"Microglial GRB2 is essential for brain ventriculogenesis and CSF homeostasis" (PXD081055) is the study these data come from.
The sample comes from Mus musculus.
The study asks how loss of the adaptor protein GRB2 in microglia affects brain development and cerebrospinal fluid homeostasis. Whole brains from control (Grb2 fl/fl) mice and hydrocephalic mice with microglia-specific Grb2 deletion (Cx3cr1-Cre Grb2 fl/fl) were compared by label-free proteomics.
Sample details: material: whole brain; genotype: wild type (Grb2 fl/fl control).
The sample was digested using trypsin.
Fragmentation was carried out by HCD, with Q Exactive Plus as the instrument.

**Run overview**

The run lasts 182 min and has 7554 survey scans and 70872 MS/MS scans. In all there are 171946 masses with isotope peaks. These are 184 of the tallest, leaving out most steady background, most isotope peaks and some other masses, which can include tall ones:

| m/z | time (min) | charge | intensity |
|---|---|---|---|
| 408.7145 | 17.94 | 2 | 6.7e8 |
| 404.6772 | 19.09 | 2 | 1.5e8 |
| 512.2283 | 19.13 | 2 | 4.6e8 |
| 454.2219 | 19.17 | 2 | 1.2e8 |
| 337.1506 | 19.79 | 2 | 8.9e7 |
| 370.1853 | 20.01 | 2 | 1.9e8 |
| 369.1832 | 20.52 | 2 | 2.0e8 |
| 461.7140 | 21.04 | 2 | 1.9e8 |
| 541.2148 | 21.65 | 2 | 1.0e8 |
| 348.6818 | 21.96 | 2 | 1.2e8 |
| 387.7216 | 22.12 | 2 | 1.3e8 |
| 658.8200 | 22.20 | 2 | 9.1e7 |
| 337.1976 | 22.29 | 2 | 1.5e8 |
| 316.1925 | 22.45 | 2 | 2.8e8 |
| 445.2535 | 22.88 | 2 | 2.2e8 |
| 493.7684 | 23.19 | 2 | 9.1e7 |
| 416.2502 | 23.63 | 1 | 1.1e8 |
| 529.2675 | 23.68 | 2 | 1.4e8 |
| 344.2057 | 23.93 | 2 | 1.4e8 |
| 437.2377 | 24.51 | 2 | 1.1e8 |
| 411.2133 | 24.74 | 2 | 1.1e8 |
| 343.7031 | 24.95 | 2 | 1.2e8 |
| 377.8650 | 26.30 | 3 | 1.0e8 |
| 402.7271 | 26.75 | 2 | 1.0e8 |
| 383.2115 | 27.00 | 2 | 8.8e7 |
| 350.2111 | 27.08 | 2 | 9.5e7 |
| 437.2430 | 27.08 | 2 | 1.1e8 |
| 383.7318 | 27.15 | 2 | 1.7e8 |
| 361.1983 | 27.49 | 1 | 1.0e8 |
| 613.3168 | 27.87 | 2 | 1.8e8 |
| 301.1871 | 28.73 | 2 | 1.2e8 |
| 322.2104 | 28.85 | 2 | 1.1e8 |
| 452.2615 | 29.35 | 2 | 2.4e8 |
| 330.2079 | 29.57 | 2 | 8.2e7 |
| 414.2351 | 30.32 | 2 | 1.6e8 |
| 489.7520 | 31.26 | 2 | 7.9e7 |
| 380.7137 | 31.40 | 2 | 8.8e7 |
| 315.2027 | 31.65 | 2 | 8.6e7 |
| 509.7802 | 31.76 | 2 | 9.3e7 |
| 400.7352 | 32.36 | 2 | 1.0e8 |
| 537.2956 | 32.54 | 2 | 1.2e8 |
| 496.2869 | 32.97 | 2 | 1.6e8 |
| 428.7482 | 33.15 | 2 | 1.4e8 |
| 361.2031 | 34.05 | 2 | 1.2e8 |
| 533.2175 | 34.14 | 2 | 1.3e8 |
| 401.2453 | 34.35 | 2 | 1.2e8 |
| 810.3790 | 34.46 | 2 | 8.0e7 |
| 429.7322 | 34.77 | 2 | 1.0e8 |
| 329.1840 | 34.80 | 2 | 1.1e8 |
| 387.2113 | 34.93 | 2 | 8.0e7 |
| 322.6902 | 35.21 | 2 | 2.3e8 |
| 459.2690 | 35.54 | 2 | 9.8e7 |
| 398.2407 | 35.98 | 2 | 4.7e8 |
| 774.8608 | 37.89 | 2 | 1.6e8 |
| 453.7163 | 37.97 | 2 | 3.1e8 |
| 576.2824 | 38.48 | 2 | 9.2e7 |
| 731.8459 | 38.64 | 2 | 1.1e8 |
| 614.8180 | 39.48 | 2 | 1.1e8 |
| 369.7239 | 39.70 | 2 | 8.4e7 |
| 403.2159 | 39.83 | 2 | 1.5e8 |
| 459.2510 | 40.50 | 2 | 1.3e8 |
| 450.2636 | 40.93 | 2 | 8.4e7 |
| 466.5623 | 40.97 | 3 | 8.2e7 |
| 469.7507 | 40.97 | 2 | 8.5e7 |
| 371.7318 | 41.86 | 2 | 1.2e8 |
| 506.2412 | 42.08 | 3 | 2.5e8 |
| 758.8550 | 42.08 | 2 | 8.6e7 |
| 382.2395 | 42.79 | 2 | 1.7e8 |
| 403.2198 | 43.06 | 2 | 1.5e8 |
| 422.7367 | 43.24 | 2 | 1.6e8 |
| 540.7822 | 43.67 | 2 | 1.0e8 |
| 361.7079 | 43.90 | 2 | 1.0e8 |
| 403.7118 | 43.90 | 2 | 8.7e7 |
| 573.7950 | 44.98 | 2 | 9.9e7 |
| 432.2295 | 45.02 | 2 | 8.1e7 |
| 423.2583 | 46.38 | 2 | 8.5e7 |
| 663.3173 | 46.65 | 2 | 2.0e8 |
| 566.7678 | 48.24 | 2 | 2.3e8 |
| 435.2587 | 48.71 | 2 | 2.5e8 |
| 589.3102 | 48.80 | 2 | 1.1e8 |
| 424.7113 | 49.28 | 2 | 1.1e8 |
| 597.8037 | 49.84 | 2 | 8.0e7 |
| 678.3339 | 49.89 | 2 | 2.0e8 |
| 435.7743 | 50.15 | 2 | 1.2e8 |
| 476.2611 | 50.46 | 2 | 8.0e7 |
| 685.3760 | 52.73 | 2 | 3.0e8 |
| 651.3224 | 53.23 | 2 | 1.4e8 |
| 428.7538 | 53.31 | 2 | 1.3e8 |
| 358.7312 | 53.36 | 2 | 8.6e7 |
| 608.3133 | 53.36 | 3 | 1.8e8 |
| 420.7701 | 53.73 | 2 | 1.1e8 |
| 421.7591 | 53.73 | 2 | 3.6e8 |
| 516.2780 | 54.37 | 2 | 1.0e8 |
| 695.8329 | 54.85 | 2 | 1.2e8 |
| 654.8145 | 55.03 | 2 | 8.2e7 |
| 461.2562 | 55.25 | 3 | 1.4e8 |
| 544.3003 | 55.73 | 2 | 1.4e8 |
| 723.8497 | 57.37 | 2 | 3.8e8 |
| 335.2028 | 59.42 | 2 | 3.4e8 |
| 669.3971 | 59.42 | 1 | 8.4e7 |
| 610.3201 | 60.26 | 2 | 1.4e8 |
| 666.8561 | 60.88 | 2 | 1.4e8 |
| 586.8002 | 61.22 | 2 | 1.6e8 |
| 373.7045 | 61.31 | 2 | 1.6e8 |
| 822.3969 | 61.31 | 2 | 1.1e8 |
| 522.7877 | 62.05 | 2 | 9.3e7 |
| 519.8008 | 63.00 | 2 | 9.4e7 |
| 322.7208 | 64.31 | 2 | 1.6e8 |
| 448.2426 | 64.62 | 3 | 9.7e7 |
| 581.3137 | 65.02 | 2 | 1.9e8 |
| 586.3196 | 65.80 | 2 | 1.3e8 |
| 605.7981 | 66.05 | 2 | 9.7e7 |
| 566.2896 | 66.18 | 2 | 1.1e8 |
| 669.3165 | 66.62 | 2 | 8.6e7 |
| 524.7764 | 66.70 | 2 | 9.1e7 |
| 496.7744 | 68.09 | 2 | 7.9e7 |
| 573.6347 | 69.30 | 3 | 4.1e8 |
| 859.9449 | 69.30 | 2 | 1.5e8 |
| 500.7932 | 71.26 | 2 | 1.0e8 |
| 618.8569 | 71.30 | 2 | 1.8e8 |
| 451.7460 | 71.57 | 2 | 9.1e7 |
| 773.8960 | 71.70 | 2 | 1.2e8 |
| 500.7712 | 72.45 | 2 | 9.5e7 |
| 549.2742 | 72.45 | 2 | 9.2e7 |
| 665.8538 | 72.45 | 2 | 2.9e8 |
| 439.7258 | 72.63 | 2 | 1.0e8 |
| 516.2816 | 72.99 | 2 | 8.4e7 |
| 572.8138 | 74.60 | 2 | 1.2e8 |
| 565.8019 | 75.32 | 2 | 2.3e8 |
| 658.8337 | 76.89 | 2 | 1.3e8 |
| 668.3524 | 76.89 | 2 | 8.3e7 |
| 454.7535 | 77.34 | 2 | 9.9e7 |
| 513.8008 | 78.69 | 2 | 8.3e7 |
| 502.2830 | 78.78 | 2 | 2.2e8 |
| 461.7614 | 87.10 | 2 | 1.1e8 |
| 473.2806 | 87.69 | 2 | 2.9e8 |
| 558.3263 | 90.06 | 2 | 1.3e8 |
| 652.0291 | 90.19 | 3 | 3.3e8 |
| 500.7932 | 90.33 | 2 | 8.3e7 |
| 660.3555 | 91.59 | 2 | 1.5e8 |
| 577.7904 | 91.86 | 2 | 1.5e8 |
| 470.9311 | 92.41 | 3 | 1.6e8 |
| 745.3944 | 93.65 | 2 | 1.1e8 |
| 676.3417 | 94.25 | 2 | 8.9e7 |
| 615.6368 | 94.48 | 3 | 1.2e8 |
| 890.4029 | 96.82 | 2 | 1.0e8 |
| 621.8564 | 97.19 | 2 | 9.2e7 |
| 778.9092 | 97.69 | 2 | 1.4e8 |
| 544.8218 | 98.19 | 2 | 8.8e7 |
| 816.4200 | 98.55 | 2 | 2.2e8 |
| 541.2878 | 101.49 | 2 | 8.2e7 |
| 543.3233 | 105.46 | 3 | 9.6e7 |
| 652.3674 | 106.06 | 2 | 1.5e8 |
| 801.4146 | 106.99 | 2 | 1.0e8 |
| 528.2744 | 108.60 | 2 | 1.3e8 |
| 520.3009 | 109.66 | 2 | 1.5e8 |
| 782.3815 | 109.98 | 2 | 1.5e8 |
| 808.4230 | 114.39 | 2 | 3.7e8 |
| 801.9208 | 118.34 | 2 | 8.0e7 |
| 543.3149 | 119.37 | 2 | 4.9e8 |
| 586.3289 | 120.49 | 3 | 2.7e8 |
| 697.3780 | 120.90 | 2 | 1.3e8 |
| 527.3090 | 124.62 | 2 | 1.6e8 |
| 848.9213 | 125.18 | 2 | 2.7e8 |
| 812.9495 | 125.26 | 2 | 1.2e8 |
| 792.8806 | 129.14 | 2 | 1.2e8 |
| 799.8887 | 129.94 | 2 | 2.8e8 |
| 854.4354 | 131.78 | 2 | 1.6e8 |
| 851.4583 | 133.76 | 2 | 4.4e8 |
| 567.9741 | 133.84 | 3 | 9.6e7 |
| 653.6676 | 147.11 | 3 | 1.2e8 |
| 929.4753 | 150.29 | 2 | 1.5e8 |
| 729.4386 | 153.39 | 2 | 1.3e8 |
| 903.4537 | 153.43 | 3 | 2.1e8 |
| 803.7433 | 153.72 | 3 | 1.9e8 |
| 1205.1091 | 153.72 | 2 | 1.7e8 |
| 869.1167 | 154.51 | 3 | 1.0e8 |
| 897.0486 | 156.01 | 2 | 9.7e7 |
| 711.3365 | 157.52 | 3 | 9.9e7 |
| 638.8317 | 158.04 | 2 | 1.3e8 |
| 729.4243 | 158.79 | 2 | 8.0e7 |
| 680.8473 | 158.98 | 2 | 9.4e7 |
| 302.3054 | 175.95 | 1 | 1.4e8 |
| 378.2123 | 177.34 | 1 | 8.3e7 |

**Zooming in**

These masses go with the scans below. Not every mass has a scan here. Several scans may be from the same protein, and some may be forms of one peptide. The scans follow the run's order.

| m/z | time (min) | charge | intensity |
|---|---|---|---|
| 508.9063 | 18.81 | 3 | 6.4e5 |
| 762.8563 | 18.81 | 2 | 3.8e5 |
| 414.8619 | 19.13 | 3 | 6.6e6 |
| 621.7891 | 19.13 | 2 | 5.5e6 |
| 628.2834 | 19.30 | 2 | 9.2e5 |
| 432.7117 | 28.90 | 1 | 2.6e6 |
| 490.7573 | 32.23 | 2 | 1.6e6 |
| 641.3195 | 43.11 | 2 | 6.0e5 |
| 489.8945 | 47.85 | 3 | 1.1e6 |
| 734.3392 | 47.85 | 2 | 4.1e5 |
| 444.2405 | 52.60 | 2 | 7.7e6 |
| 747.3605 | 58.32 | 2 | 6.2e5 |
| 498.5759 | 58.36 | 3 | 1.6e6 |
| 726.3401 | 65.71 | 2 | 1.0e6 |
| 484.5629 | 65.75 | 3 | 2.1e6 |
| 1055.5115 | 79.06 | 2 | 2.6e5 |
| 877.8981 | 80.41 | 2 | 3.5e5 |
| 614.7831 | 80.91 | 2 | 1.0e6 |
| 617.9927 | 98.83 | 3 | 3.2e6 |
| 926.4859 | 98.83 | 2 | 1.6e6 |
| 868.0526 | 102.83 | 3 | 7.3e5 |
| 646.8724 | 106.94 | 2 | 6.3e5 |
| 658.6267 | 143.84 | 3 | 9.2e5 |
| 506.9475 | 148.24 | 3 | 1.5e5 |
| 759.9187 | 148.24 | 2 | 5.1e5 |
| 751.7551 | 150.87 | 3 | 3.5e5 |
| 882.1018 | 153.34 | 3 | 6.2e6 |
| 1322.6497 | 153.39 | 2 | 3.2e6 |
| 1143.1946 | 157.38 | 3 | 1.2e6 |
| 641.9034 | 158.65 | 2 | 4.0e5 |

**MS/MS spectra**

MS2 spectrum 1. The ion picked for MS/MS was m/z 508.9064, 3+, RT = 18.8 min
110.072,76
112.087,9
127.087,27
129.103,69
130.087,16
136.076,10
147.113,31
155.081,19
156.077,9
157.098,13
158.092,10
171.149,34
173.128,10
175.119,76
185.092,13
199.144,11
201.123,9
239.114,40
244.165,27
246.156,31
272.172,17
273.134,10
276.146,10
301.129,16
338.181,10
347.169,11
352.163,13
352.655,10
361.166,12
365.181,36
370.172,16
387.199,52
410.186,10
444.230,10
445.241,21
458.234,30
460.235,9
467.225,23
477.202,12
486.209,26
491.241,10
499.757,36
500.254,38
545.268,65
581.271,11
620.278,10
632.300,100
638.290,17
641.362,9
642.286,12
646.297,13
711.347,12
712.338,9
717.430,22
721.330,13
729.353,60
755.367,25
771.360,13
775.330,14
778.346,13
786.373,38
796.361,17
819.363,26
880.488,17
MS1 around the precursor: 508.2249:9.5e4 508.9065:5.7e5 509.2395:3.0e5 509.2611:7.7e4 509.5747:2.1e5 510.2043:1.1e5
Rank 1: HTVENGTGPSSAPDR
Probability: 99%
Next best: none in contention
Protein: Sodium/potassium/calcium exchanger 3 (Slc24a3, Q99PD7)
Ions assigned: y1 (175.119), y3 (387.199), y4 (458.234), y5 (545.268), y6 (632.300), y7 (729.353), y7++ (365.181), y8 (786.373), b2 (239.114), b3 (338.181), b4 (467.225), b5 (581.271), b6 (638.290), b7++ (370.172), b8 (796.361), y1-NH3 (158.092), y7-H2O (711.347), b6-H2O (620.278), b7-H2O (721.330), b7-H2O++ (361.166), b8-H2O (778.346), internal GP-CO (127.087), internal GP (155.081), internal PS-CO (157.098), internal TV-CO (173.128), internal PS (185.092), internal TV (201.123), imm. H (110.072), imm. R-NH3 (112.087)

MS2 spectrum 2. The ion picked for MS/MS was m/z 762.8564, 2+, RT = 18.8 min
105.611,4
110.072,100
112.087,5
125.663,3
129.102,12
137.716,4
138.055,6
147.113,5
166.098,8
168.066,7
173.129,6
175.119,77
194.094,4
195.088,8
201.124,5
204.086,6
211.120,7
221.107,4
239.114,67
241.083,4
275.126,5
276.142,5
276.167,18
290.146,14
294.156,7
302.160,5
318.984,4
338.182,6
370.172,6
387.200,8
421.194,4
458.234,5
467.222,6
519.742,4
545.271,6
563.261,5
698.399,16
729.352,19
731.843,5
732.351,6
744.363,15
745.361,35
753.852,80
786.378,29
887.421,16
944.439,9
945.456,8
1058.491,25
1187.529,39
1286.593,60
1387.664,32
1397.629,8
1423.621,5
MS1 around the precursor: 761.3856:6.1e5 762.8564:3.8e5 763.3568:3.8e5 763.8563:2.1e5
Same neutral mass as scan 1, at another charge and at about the same time. Recurring here: that scan's b4, b7++, y1, y3, y4, y5, y7 and y8.
Rank 1: HTVENGTGPSSAPDR
Probability: 99%
Next best: none in contention
Protein: Sodium/potassium/calcium exchanger 3 (Slc24a3, Q99PD7)
Ions assigned: y1 (175.119), y2 (290.146), y3 (387.200), y4 (458.234), y5 (545.271), y7 (729.352), y8 (786.378), y9 (887.421), y10 (944.439), y11 (1058.491), y12 (1187.529), y13 (1286.593), y14 (1387.664), b2 (239.114), b3 (338.182), b4 (467.222), b7++ (370.172), b2-H2O (221.107), b5-H2O (563.261), a2 (211.120), precursor-H2O++ (753.852), internal TV-CO (173.129), internal TV (201.124), imm. H (110.072), imm. R-NH3 (112.087)

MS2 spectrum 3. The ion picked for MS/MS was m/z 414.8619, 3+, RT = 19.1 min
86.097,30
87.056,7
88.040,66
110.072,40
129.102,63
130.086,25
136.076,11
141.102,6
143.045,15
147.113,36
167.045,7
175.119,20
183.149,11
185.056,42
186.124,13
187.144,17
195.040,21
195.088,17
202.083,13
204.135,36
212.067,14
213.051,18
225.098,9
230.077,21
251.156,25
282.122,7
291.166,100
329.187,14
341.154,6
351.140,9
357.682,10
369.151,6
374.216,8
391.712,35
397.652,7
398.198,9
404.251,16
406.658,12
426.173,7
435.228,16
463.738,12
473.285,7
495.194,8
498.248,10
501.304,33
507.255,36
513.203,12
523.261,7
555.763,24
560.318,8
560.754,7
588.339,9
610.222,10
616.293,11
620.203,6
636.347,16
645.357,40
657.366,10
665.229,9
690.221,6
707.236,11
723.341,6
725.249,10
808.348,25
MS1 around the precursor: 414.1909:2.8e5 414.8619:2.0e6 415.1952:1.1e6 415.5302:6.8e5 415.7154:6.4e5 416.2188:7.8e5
Rank 1: DNSGSHGSPISGK
Probability: 99%
Next best: none in contention
Protein: Phytanoyl-CoA hydroxylase-interacting protein-like (Phyhipl, Q8BGT8)
Ions assigned: y1 (147.113), y2 (204.135), y3 (291.166), y4 (404.251), y5 (501.304), y5++ (251.156), y6 (588.339), y7 (645.357), y8++ (391.712), y9++ (435.228), y10++ (463.738), y11++ (507.255), b2 (230.077), y1-H2O (129.102), y1-NH3 (130.086), y2-H2O (186.124), y11-H2O++ (498.248), y12-NH3++ (555.763), b2-H2O (212.067), b2-NH3 (213.051), b8-NH3 (725.249), a1 (88.040), a2 (202.083), internal HG (195.088), internal SH (225.098), internal GSH (282.122), internal SGSH (369.151), imm. L/I (86.097), imm. N (87.056), imm. H (110.072)

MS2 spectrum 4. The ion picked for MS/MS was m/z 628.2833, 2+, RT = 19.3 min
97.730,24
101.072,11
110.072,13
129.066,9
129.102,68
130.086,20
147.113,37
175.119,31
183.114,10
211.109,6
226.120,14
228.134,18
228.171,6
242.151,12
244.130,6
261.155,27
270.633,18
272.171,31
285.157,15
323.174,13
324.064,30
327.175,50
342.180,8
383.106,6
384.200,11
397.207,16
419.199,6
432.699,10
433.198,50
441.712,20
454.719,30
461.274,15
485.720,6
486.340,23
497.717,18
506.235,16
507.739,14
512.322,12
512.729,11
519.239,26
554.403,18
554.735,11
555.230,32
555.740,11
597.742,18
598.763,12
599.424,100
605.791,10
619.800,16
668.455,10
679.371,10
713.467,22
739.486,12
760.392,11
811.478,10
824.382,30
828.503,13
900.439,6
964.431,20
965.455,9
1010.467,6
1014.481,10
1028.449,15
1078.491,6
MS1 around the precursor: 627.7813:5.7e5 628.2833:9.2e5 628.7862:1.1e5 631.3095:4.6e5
Rank 1: INGM[Oxidation]SM[Oxidation]ETVNK
Probability: 90%
Next best: none in contention
Protein: Neural cell adhesion molecule L1 (L1cam, P11627)
Ions assigned: y1 (147.113), y2 (261.155), y4 (461.274), y7 (824.382), y9 (1028.449), b2 (228.134), b3 (285.157), y1-H2O (129.102), y1-NH3 (130.086), y2-NH3 (244.130), y10-CH4SO (1078.491), b2-NH3 (211.109)

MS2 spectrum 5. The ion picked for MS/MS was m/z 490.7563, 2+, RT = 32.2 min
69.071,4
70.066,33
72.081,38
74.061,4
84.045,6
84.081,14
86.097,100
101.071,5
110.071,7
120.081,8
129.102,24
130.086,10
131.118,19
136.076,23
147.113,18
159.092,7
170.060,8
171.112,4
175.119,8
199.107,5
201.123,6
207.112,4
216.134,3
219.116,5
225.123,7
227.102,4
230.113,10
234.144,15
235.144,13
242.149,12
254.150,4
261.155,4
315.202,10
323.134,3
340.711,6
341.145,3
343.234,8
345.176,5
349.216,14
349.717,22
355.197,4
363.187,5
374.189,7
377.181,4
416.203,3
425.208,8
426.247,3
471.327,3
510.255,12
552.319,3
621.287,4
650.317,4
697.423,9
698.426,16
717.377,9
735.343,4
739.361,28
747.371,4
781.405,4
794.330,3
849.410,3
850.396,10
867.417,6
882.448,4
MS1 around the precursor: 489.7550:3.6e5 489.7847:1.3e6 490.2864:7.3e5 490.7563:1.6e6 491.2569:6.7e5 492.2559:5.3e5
Rank 1: IQTQFESK
Probability: 99%
Next best: none in contention
Protein: Guanine nucleotide-binding protein G(o) subunit alpha (Gnao1, P18872)
Ions assigned: y1 (147.113), y2 (234.144), y3 (363.187), y4 (510.255), y6 (739.361), y7 (867.417), b2 (242.149), b6 (747.371), y1-H2O (129.102), y1-NH3 (130.086), y2-H2O (216.134), y3-H2O (345.176), y5-NH3 (621.287), y7-H2O (849.410), y7-NH3 (850.396), y7-H2O++ (425.208), b2-NH3 (225.123), a3 (315.202), internal QT (230.113), internal TQF (377.181), imm. T (74.061), imm. E-H2O (84.045), imm. K-NH3 (84.081), imm. L/I (86.097), imm. Q (101.071), imm. F (120.081)

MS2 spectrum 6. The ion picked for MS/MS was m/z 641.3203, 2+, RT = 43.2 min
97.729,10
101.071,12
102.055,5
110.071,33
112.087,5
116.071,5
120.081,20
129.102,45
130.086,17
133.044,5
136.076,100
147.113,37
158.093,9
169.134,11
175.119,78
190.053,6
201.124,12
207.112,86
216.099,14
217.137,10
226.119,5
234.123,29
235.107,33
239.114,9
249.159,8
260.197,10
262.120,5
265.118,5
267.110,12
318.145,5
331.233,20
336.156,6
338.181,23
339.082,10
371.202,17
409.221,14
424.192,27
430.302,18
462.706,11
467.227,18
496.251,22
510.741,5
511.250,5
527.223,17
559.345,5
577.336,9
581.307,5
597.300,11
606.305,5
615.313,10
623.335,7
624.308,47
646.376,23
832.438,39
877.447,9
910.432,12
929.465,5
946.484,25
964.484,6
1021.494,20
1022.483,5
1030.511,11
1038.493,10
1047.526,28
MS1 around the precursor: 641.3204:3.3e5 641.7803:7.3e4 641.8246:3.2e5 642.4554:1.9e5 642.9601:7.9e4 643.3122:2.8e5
Rank 1: AYTNGESEVAIK
Probability: 99%
Next best: none in contention
Protein: Sodium/potassium/calcium exchanger 3 (Slc24a3, Q99PD7)
Ions assigned: y1 (147.113), y2 (260.197), y3 (331.233), y4 (430.302), y5 (559.345), y6 (646.376), y8 (832.438), y9 (946.484), y10 (1047.526), b2 (235.107), b3 (336.156), y1-H2O (129.102), y1-NH3 (130.086), y9-NH3 (929.465), y10-NH3 (1030.511), b3-H2O (318.145), a2 (207.112), internal TN (216.099), internal YT (265.118), imm. E (102.055), imm. Y (136.076)

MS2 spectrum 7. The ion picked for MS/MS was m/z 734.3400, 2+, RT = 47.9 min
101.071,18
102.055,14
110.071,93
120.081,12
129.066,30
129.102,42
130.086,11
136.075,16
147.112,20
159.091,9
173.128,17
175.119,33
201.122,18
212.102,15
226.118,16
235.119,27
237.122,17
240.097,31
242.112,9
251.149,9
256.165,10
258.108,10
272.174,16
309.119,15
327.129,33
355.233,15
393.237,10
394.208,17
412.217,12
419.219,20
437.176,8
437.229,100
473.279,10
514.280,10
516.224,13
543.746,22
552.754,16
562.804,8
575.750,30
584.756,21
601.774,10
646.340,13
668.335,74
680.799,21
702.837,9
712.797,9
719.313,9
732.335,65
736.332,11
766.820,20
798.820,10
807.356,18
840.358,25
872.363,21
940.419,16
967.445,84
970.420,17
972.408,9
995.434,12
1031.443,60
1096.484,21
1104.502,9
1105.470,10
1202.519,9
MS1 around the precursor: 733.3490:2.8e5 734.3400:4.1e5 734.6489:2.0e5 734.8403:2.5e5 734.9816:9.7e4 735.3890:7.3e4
Rank 1: WLHPSDPM[Oxidation]PTDR
Probability: 90%
Next best: none in contention
Protein: Neural cell adhesion molecule L1 (L1cam, P11627)
Ions assigned: y1 (175.119), y6 (732.335), y9 (1031.443), y9++ (516.224), y10++ (584.756), b3 (437.229), b6 (736.332), y6-CH4SO (668.335), y9-CH4SO (967.445), y10-CH4SO (1104.502), y10-CH4SO++ (552.754), y10-H2O++ (575.750), b3-H2O (419.219), a2 (272.174), internal HPSD (437.176), imm. H (110.071), imm. W (159.091)

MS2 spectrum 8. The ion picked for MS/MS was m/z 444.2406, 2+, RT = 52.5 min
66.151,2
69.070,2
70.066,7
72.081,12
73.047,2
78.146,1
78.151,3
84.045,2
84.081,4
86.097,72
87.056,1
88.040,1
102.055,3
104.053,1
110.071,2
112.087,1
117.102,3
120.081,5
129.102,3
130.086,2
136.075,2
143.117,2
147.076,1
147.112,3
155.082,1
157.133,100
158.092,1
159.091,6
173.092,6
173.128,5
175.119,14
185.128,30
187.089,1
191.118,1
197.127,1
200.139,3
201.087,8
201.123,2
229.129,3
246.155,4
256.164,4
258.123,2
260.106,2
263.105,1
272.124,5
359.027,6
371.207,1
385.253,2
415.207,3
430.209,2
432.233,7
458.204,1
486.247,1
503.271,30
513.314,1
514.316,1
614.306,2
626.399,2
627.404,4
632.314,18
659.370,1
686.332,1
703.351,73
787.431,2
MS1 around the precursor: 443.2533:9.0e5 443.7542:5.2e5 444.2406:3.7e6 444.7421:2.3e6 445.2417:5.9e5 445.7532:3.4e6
Rank 1: AEALAWAR
Probability: 99%
Next best: none in contention
Protein: Chromosome transmission fidelity protein 18 homolog (Chtf18, Q8BIW9)
Ions assigned: y1 (175.119), y2 (246.155), y3 (432.233), y4 (503.271), b2 (201.087), b3 (272.124), y1-NH3 (158.092), y2-NH3 (229.129), y3-NH3 (415.207), y4-NH3 (486.247), a2 (173.092), internal ALA (256.164), internal LAW (371.207), imm. E-H2O (84.045), imm. L/I (86.097), imm. E (102.055), imm. R-NH3 (112.087), imm. W (159.091)

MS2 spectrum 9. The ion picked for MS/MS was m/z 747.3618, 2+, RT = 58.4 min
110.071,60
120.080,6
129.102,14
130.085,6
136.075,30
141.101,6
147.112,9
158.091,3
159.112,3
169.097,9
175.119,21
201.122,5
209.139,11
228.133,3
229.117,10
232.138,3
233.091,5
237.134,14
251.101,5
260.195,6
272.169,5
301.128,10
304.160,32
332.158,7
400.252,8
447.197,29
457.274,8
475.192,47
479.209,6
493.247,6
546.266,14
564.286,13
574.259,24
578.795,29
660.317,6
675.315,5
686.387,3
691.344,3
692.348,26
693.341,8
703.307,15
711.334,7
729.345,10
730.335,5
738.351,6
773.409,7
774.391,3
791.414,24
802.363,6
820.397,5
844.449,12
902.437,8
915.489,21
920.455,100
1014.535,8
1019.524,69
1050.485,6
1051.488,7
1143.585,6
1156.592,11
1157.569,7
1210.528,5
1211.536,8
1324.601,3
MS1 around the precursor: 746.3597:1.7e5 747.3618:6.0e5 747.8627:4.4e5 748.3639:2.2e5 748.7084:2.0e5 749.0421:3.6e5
Rank 1: SSYHVEVQAFNGR
Probability: 99%
Next best: none in contention
Protein: Neural cell adhesion molecule L1 (L1cam, P11627)
Ions assigned: y1 (175.119), y2 (232.138), y4 (493.247), y5 (564.286), y6 (692.348), y7 (791.414), y8 (920.455), y9 (1019.524), y10 (1156.592), y10++ (578.795), b4 (475.192), b5 (574.259), b6 (703.307), b7 (802.363), y1-NH3 (158.091), y6-NH3 (675.315), y7-NH3 (774.391), y8-H2O (902.437), a4 (447.197), a5 (546.266), precursor-H2O++ (738.351), internal VE-CO (201.122), internal HV-CO (209.139), internal VQ (228.133), internal VE (229.117), internal SY-H2O (233.091), internal HV (237.134), internal SY (251.101), internal YH (301.128), imm. H (110.071), imm. F (120.080), imm. Y (136.075)

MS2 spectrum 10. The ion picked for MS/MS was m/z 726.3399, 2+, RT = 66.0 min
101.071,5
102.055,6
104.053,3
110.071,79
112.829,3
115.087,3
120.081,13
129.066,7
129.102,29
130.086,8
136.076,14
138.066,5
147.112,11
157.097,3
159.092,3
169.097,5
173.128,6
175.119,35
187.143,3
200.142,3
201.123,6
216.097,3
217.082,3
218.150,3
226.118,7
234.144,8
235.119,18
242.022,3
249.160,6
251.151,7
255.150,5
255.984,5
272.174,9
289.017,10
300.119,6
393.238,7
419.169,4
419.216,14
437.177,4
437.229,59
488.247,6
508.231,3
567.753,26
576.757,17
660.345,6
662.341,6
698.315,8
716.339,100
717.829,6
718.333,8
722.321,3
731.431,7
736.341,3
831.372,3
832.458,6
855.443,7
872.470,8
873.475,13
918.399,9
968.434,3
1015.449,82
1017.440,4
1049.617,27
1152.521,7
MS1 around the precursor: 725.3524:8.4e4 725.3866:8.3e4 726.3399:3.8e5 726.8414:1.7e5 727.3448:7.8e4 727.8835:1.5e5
Compared with scan 7, this peptide measures about 16.00 Da lighter. The peaks in common include that scan's b3, b6 and y1. Moved by the same mass, divided by the ion's charge: scan 7's y6 to 716.339, y9 to 1015.449, y9++ to 508.231, y10++ to 576.757.
Rank 1: WLHPSDPMPTDR
Probability: 99%
Next best: none in contention
Protein: Neural cell adhesion molecule L1 (L1cam, P11627)
Ions assigned: y1 (175.119), y4 (488.247), y6 (716.339), y7 (831.372), y8 (918.399), y9 (1015.449), y9++ (508.231), y10 (1152.521), y10++ (576.757), b3 (437.229), b6 (736.341), y10-H2O++ (567.753), b3-H2O (419.216), b6-H2O (718.333), a2 (272.174), precursor-NH3++ (717.829), internal TD (217.082), internal HP (235.119), internal LH (251.151), internal PSD (300.119), internal HPSD (437.177), imm. M (104.053), imm. H (110.071), imm. W (159.092)

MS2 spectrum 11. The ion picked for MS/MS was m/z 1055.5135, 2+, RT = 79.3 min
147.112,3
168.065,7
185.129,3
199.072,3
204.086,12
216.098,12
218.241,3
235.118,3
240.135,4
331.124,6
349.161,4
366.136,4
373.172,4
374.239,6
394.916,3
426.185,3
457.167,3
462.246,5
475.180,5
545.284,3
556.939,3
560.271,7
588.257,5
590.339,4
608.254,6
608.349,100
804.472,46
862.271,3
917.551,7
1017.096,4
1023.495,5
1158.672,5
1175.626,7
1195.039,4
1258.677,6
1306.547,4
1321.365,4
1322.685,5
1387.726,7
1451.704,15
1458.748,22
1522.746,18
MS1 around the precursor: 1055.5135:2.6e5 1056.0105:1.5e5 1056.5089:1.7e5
Rank 1: SQDSGIAEM[Oxidation]EELPVPHNIK
Probability: 99%
Next best: none in contention
Protein: Phytanoyl-CoA hydroxylase-interacting protein-like (Phyhipl, Q8BGT8)
Ions assigned: y1 (147.112), y3 (374.239), y5 (608.349), y7 (804.472), y8 (917.551), y10 (1175.626), y11 (1322.685), y12 (1451.704), y13 (1522.746), b2 (216.098), b3 (331.124), b5 (475.180), b6 (588.257), b12 (1306.547), y11-CH4SO (1258.677), y12-CH4SO (1387.726), y13-CH4SO (1458.748), b2-NH3 (199.072), b5-H2O (457.167), internal IA (185.129), internal PH (235.118), internal PHN (349.161), internal DSGI (373.172), internal PHNI (462.246), internal PVPHN (545.284)

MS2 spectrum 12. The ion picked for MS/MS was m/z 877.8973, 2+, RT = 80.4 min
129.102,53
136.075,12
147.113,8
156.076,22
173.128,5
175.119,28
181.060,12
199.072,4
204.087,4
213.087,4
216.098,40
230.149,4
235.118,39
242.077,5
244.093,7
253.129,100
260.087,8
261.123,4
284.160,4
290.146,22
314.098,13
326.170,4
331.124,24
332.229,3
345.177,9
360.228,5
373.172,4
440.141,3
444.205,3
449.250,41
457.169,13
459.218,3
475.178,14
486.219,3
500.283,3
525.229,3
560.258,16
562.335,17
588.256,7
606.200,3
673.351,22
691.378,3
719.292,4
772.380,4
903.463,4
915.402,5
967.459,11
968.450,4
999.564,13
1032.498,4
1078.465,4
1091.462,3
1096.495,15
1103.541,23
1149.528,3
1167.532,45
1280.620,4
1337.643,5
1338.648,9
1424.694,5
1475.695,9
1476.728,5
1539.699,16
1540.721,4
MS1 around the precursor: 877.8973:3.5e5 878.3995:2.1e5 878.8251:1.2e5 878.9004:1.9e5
Compared with scan 11, this peptide measures about 355.23 Da lighter. Shared peaks include scan 11's b2, b3, b5 and b6. Shifted by that mass: scan 11's y7 to 449.250 (y4 here), y11 to 967.459 (y8 here), y12 to 1096.495 (y9 here), y13 to 1167.532 (y10 here).
Rank 1: SQDSGIAEM[Oxidation]EELPVPH
Probability: 99%
Next best: none in contention
Protein: Phytanoyl-CoA hydroxylase-interacting protein-like (Phyhipl, Q8BGT8)
Ions assigned: y1 (156.076), y2 (253.129), y4 (449.250), y5 (562.335), y6 (691.378), y8 (967.459), y9 (1096.495), y10 (1167.532), y11 (1280.620), y12 (1337.643), y14 (1539.699), b2 (216.098), b3 (331.124), b5 (475.178), b6 (588.256), y2-H2O (235.118), y9-CH4SO (1032.498), y10-CH4SO (1103.541), y10-H2O (1149.528), y14-CH4SO (1475.695), b2-NH3 (199.072), b3-NH3 (314.098), b5-H2O (457.169), internal DSG-H2O (242.077), internal QD (244.093), internal DSG (260.087), internal DSGI (373.172)

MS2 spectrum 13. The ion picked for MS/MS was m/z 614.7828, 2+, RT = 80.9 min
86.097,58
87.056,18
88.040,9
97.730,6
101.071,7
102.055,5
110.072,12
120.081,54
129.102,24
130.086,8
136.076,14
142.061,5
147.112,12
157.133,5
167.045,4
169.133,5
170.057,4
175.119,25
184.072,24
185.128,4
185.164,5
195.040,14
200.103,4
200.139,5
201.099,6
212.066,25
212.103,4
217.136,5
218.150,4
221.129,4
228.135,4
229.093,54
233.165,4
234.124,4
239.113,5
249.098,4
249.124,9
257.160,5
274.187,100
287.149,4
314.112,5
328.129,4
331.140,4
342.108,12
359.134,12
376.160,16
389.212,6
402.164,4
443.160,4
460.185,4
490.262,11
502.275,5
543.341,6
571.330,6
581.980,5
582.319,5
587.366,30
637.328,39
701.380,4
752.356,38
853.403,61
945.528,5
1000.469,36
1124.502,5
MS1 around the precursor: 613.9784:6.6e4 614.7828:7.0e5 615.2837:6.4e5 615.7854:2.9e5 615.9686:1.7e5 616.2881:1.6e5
Rank 1: NNFTDFTDVR
Probability: 99%
Next best: none in contention
Protein: Adenosine 5'-monophosphoramidase HINT3 (Hint3, Q9CPS6)
Ions assigned: y1 (175.119), y2 (274.187), y3 (389.212), y4 (490.262), y5 (637.328), y6 (752.356), y7 (853.403), y8 (1000.469), b2 (229.093), b3 (376.160), y2-NH3 (257.160), b2-NH3 (212.066), b3-NH3 (359.134), b4-NH3 (460.185), a1 (87.056), a2 (201.099), internal FT-CO (221.129), internal FT (249.124), imm. D (88.040), imm. F (120.081)

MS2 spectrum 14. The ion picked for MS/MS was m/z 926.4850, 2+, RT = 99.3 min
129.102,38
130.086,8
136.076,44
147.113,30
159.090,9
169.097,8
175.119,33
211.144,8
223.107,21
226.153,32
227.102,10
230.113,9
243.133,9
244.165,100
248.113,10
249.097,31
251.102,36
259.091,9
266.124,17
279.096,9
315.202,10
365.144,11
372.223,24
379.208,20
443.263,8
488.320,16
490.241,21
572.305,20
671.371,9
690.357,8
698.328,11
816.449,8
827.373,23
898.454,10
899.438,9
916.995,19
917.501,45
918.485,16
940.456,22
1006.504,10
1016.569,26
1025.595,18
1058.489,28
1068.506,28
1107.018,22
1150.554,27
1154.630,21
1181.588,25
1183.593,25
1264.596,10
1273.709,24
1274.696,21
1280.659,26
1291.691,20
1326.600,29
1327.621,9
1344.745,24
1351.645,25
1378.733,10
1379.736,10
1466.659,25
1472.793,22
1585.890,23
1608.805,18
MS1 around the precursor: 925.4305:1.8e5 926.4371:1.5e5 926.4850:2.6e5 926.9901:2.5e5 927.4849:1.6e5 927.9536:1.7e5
Rank 1: LGTAMSHEIQLVAEGAPK
Probability: 99%
Next best: none in contention
Protein: Neural cell adhesion molecule L1 (L1cam, P11627)
Ions assigned: y1 (147.113), y2 (244.165), y3 (315.202), y4 (372.223), y6 (572.305), y7 (671.371), y10 (1025.595), y11 (1154.630), y12 (1291.691), y13 (1378.733), b7 (698.328), b8 (827.373), b9 (940.456), b10 (1068.506), b11 (1181.588), b12 (1280.659), b16 (1608.805), y1-H2O (129.102), y1-NH3 (130.086), y2-H2O (226.153), y12-H2O (1273.709), internal GTA (230.113), y13 isotope (1379.736)

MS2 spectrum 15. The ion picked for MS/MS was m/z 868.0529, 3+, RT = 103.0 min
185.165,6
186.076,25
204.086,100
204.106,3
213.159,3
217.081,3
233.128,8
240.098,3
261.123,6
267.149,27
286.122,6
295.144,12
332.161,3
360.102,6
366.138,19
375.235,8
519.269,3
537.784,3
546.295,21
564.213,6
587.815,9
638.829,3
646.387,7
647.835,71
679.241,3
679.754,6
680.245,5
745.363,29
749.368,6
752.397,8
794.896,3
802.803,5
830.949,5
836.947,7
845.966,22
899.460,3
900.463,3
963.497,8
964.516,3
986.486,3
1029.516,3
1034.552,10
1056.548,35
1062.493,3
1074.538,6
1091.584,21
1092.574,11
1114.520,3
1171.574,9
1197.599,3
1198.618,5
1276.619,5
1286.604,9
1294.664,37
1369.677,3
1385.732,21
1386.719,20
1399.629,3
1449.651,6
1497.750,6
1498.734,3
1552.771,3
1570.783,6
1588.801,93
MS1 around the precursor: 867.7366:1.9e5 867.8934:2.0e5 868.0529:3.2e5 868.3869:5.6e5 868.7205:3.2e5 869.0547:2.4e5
Rank 1: unidentified

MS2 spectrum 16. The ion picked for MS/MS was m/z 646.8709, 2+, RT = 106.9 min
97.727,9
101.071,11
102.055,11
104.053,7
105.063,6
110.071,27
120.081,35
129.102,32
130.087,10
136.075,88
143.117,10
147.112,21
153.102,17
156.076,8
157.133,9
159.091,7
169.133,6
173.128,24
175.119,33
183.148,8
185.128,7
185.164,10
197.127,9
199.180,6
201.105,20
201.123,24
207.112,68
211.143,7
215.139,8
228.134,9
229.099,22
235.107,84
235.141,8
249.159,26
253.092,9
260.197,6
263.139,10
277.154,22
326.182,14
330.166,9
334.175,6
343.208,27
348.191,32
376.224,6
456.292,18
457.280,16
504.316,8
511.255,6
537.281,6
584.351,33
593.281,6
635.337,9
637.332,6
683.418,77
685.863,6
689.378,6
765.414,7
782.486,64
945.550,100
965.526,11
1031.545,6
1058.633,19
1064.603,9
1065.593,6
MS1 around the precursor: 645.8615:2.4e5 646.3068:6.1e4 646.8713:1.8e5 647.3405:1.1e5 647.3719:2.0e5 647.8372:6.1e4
Rank 1: AYIYVVQLPAR
Probability: 99%
Next best: none in contention
Protein: Neural cell adhesion molecule L1 (L1cam, P11627)
Ions assigned: y1 (175.119), y3 (343.208), y4 (456.292), y5 (584.351), y6 (683.418), y7 (782.486), y8 (945.550), y9 (1058.633), b2 (235.107), b3 (348.191), b4 (511.255), y3-NH3 (326.182), a2 (207.112), internal LP-CO (183.148), internal LP (211.143), internal VQ (228.134), internal YI-CO (249.159), internal YV (263.139), internal YI (277.154), internal IYV (376.224), imm. Q (101.071), imm. Y (136.075)

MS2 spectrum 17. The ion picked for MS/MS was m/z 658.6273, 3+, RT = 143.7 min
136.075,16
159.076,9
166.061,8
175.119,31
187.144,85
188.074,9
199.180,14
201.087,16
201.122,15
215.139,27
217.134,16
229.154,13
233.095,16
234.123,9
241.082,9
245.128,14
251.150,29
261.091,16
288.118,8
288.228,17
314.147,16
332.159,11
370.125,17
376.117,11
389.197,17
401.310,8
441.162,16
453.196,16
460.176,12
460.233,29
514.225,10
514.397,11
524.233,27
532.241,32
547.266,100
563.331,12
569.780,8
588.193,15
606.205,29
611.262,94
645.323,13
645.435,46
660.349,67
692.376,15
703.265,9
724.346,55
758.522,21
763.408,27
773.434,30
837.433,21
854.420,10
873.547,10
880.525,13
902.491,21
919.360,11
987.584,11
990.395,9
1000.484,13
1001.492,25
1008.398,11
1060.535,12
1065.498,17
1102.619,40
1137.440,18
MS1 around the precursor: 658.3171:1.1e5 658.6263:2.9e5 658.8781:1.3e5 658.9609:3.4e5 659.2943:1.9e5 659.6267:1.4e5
Rank 1: MEDTEPFSAELLSAMM[Oxidation]R
Probability: 55%
Next best: MEDTEPFSAELLSAM[Oxidation]MR (prob. 40%)
Protein: Guanine nucleotide-binding protein G(o) subunit alpha (Gnao1, P18872)
Ions assigned, assuming the first: y1 (175.119), y3 (453.196), y4 (524.233), y5 (611.262), y6 (724.346), y7 (837.433), b2 (261.091), b3 (376.117), b5 (606.205), b6 (703.265), b9 (1008.398), b10 (1137.440), y3-CH4SO (389.197), y4-CH4SO (460.233), y5-CH4SO (547.266), y6-CH4SO (660.349), y7-CH4SO (773.434), b5-H2O (588.193), b8-H2O (919.360), b9-H2O (990.395), a2 (233.095), internal SAE (288.118), internal PFS (332.159), internal PFSAE (532.241), internal PFSAEL (645.323)

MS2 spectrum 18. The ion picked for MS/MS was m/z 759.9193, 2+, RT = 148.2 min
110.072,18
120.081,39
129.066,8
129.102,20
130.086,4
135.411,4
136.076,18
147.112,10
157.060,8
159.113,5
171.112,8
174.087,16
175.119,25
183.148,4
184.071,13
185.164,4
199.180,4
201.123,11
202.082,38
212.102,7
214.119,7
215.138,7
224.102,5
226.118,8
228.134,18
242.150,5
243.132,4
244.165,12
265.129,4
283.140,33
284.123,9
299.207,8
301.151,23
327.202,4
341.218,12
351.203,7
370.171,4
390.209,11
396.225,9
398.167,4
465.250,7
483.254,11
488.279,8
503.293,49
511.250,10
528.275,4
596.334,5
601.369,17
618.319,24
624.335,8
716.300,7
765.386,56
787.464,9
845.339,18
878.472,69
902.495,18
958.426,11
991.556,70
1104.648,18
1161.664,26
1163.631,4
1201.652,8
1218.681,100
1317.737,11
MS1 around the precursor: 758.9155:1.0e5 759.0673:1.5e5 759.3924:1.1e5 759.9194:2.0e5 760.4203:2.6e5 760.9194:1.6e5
Rank 1: NSVGGLLLFDITNR
Probability: 99%
Next best: none in contention
Protein: Ras-related protein Rab-39B (Rab39b, Q8BHC1)
Ions assigned: y1 (175.119), y3 (390.209), y4 (503.293), y5 (618.319), y6 (765.386), y7 (878.472), y8 (991.556), y9 (1104.648), y10 (1161.664), y11 (1218.681), y12 (1317.737), b2 (202.082), b3 (301.151), b6 (528.275), y11-NH3 (1201.652), b2-H2O (184.071), b3-H2O (283.140), b3-NH3 (284.123), b5-NH3 (398.167), b6-NH3 (511.250), b7-NH3 (624.335), a2 (174.087), internal GL (171.112), internal VGG (214.119), internal IT (215.138), internal GGL (228.134), internal VGGL (327.202), internal GGLL (341.218), imm. F (120.081)

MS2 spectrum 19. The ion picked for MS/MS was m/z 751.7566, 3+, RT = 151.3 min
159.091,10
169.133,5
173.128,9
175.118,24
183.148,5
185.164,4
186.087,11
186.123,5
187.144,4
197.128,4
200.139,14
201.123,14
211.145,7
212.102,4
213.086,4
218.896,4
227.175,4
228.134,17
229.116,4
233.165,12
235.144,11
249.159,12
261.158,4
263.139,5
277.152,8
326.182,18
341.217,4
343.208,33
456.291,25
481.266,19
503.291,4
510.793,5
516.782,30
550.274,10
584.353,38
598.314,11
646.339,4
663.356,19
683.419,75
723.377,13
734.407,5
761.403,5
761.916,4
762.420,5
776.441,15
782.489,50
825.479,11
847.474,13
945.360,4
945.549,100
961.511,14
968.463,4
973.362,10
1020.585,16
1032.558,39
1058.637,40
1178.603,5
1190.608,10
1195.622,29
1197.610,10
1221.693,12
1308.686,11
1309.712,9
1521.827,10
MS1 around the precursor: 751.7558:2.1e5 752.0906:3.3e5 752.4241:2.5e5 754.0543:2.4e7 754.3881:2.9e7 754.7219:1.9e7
Relative to scan 16, this peptide measures about 960.52 Da heavier. Recurring here: scan 16's y1, y3, y4, y5, y6, y7, y8 and y9. Moved by the same mass: scan 16's b2 to 1195.622 (b11 here).
Rank 1: NQHGLLLANAYIYVVQLPAR
Probability: 99%
Next best: none in contention
Protein: Neural cell adhesion molecule L1 (L1cam, P11627)
Ions assigned: y1 (175.118), y3 (343.208), y4 (456.291), y5 (584.353), y6 (683.419), y7 (782.489), y8 (945.549), y9 (1058.637), y10 (1221.693), b5 (550.274), b6 (663.356), b7 (776.441), b8 (847.474), b9 (961.511), b9++ (481.266), b10 (1032.558), b10++ (516.782), b11 (1195.622), b11++ (598.314), y3-NH3 (326.182), b11-NH3 (1178.603), internal LP-CO (183.148), internal AN (186.087), internal VQ-CO (200.139), internal LP (211.145), internal LL (227.175), internal VQ (228.134), internal YV-CO (235.144), internal YI-CO (249.159), internal YV (263.139), internal YI (277.152), internal VQL (341.217)

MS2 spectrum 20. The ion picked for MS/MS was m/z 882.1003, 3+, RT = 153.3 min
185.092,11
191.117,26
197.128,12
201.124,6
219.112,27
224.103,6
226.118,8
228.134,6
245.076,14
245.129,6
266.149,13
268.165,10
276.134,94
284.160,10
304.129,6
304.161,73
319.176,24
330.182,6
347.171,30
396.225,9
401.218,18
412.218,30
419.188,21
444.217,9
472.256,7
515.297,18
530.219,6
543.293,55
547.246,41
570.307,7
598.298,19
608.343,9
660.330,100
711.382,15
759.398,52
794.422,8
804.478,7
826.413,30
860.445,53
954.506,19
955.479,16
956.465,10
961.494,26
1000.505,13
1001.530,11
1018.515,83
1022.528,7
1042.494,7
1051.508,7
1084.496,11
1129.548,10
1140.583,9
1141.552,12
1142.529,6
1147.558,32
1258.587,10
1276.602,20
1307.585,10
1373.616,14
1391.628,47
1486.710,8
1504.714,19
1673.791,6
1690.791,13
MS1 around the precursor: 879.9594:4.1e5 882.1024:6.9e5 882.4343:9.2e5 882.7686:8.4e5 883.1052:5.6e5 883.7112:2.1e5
Rank 1: AFGAPVPSVQWLDEEGTTVLQDER
Probability: 99%
Next best: none in contention
Protein: Neural cell adhesion molecule L1 (L1cam, P11627)
Ions assigned: y2 (304.161), y3 (419.188), y4 (547.246), y5 (660.330), y6 (759.398), y7 (860.445), y8 (961.494), y9 (1018.515), y10 (1147.558), y11 (1276.602), y12 (1391.628), y13 (1504.714), y14 (1690.791), y18++ (1051.508), b2 (219.112), b3 (276.134), b4 (347.171), b6 (543.293), b10 (954.506), b11 (1140.583), y4-NH3 (530.219), y9-H2O (1000.505), y10-H2O (1129.548), y11-H2O (1258.587), y12-H2O (1373.616), y13-H2O (1486.710), y18-H2O++ (1042.494), a2 (191.117), a4 (319.176), a6 (515.297), internal PS (185.092), internal PV (197.128), internal TV (201.124), internal GAP (226.118), internal VQ (228.134), internal DE (245.076), internal VPS-H2O (266.149), internal APV (268.165), internal VPS (284.160), internal PSVQ (412.218), internal PSVQW (598.298), internal PVPSVQ (608.343), internal PSVQWL (711.382)

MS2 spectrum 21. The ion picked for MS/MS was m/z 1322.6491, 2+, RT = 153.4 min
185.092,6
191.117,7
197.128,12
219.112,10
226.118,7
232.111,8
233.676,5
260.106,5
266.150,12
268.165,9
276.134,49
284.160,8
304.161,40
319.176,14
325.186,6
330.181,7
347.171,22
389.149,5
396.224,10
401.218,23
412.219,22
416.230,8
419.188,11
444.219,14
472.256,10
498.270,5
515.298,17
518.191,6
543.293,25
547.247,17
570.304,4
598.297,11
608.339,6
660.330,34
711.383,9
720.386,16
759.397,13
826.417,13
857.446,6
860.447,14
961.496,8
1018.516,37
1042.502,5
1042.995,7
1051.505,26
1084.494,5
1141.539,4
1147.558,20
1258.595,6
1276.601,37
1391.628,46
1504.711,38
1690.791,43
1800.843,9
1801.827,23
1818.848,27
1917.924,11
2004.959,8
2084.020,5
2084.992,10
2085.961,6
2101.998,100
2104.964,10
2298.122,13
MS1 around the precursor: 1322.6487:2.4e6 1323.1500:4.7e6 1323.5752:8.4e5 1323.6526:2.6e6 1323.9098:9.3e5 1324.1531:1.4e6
The same neutral mass as scan 20, in a different charge state and at about the same time. Recurring here: scan 20's y8, y9, y10, y11, y12, y13, y14 and y18++.
Rank 1: AFGAPVPSVQWLDEEGTTVLQDER
Probability: 99%
Next best: none in contention
Protein: Neural cell adhesion molecule L1 (L1cam, P11627)
Ions assigned: y2 (304.161), y3 (419.188), y4 (547.247), y5 (660.330), y6 (759.397), y7 (860.447), y8 (961.496), y9 (1018.516), y10 (1147.558), y11 (1276.601), y12 (1391.628), y13 (1504.711), y14 (1690.791), y15 (1818.848), y16 (1917.924), y17 (2004.959), y18 (2101.998), y18++ (1051.505), y20 (2298.122), b2 (219.112), b3 (276.134), b4 (347.171), b5 (444.219), b6 (543.293), y11-H2O (1258.595), y15-H2O (1800.843), y15-NH3 (1801.827), y18-NH3 (2084.992), y18-H2O++ (1042.502), y18-NH3++ (1042.995), a2 (191.117), a4 (319.176), a5 (416.230), a6 (515.298), internal PS (185.092), internal PV (197.128), internal GAP (226.118), internal VPS-H2O (266.150), internal APV (268.165), internal VPS (284.160), internal GAPV (325.186), internal PSVQ (412.219), internal PSVQW (598.297), internal PVPSVQ (608.339), internal PSVQWL (711.383)

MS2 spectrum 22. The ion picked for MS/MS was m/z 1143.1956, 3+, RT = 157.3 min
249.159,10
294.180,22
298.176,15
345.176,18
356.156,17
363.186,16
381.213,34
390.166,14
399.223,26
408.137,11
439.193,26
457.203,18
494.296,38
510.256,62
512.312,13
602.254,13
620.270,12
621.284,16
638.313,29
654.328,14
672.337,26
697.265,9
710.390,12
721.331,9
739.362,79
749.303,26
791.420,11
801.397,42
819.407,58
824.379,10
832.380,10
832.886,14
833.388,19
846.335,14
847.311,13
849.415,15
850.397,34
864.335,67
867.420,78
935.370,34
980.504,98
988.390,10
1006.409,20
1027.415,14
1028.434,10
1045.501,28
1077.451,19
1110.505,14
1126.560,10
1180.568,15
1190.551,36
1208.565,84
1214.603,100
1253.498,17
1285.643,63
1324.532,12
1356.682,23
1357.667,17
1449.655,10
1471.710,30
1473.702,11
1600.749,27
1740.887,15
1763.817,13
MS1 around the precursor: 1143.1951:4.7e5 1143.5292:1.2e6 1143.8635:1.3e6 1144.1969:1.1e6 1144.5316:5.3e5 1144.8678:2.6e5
Against scan 5, the neutral mass is about 2447.07 Da heavier. The peaks in common include scan 5's y3, y4, y6 and y7.
Rank 1: SPLTIC[Carbamidomethyl]FPEYPGSNTYEDAAAYIQTQFESK
Probability: 99%
Next best: none in contention
Protein: Guanine nucleotide-binding protein G(o) subunit alpha (Gnao1, P18872)
Ions assigned: y3 (363.186), y4 (510.256), y5 (638.313), y6 (739.362), y7 (867.420), y8 (980.504), y10 (1214.603), y11 (1285.643), y12 (1356.682), y13 (1471.710), y14 (1600.749), y15 (1763.817), y20++ (1110.505), b3 (298.176), b4 (399.223), b5 (512.312), b6 (672.337), b7 (819.407), b9 (1045.501), b10 (1208.565), y3-H2O (345.176), y5-NH3 (621.284), y7-H2O (849.415), y7-NH3 (850.397), b4-H2O (381.213), b5-H2O (494.296), b6-H2O (654.328), b7-H2O (801.397), b10-H2O (1190.551), a10 (1180.568), internal PGSN (356.156), internal PEY (390.166), internal YED (408.137), internal PGSNT (457.203), internal PGSNTY (620.270)

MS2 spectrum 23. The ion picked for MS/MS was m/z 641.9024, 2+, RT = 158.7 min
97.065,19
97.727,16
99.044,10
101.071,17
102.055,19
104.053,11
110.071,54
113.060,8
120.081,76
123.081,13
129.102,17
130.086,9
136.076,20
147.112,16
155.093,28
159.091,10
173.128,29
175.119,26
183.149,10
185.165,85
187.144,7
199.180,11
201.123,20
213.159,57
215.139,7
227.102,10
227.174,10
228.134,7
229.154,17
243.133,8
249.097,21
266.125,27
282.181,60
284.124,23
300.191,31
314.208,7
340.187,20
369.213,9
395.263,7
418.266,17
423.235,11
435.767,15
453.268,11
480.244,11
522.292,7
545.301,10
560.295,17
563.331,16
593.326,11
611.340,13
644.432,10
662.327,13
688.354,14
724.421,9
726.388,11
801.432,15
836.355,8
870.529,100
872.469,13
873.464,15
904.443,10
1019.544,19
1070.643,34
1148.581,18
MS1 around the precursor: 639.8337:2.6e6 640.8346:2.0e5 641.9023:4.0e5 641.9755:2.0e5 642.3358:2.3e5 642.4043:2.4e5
Rank 1: LVSIPELLSAIK
Probability: 99%
Next best: none in contention
Protein: Ubiquitin carboxyl-terminal hydrolase 24 (Usp24, B1AY13)
Ions assigned: y1 (147.112), y4 (418.266), y6 (644.432), y8 (870.529), y8++ (435.767), y10 (1070.643), b2 (213.159), b3 (300.191), y1-H2O (129.102), y1-NH3 (130.086), y3-NH3 (314.208), b3-H2O (282.181), b4-H2O (395.263), a2 (185.165), internal IPE (340.187), internal IPEL (453.268), internal PELLSA (611.340), imm. E (102.055)
Probable second peptide in the scan: HQPADLLEFALQHFTR/3 at m/z 641.67, with y1 (175.119), b2 (266.125), y3 (423.235), y4 (560.295), b6 (662.327), y5 (688.354), y6 (801.432), y7 (872.469), y8 (1019.544), y9 (1148.581)

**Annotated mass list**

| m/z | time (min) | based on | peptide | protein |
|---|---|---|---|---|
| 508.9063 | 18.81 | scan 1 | HTVENGTGPSSAPDR | Slc24a3 |
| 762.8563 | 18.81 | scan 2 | HTVENGTGPSSAPDR | Slc24a3 |
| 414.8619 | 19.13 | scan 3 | DNSGSHGSPISGK | Phyhipl |
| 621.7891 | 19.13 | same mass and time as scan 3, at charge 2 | DNSGSHGSPISGK | Phyhipl |
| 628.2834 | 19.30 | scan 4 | INGM[Oxidation]SM[Oxidation]ETVNK | L1cam |
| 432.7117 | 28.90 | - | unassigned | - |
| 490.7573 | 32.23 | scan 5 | IQTQFESK | Gnao1 |
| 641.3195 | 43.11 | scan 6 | AYTNGESEVAIK | Slc24a3 |
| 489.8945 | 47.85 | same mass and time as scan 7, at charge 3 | WLHPSDPM[Oxidation]PTDR | L1cam |
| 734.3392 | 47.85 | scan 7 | WLHPSDPM[Oxidation]PTDR | L1cam |
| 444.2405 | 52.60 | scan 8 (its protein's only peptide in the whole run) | AEALAWAR | Chtf18 (rests on one peptide) |
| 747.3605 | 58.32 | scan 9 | SSYHVEVQAFNGR | L1cam |
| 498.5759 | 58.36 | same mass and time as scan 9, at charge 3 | SSYHVEVQAFNGR | L1cam |
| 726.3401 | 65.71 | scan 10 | WLHPSDPMPTDR | L1cam |
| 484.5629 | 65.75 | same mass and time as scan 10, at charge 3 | WLHPSDPMPTDR | L1cam |
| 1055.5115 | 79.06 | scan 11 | SQDSGIAEM[Oxidation]EELPVPHNIK | Phyhipl |
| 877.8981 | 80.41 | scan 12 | SQDSGIAEM[Oxidation]EELPVPH | Phyhipl |
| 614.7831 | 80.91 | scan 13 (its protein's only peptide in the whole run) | NNFTDFTDVR | Hint3 (rests on one peptide) |
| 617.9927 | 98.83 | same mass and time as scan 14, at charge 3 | LGTAMSHEIQLVAEGAPK | L1cam |
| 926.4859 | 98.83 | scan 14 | LGTAMSHEIQLVAEGAPK | L1cam |
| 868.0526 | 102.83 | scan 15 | unassigned | - |
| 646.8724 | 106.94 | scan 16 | AYIYVVQLPAR | L1cam |
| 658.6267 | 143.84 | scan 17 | MEDTEPFSAELLSAMM[Oxidation]R (site uncertain) | Gnao1 |
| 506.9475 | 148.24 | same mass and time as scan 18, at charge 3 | NSVGGLLLFDITNR | Rab39b |
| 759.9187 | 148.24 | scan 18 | NSVGGLLLFDITNR | Rab39b |
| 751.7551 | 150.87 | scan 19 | NQHGLLLANAYIYVVQLPAR | L1cam |
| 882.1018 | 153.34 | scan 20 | AFGAPVPSVQWLDEEGTTVLQDER | L1cam |
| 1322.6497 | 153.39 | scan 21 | AFGAPVPSVQWLDEEGTTVLQDER | L1cam |
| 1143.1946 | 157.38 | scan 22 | SPLTIC[Carbamidomethyl]FPEYPGSNTYEDAAAYIQTQFESK | Gnao1 |
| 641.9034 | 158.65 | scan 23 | LVSIPELLSAIK | Usp24 |

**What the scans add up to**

- Scans 1, 2 and 6: 2 peptides of Sodium/potassium/calcium exchanger 3 (Slc24a3, Q99PD7). These scans cover residues 362-373 and 378-392 of its 645 residues.
- Scans 3, 11 and 12: 3 peptides of Phytanoyl-CoA hydroxylase-interacting protein-like (Phyhipl, Q8BGT8). These scans cover residues 38-56 and 211-223 of its 375 residues.
- Scans 4, 7, 9, 10, 14, 16, 19, 20 and 21: 7 peptides of Neural cell adhesion molecule L1 (L1cam, P11627). These scans cover residues 119-136, 275-286, 367-377, 407-426, 449-472 and 888-900 of its 1260 residues.
- Scans 5, 17 and 22: 3 peptides of Guanine nucleotide-binding protein G(o) subunit alpha (Gnao1, P18872). These scans cover residues 114-130 and 282-311 of its 354 residues.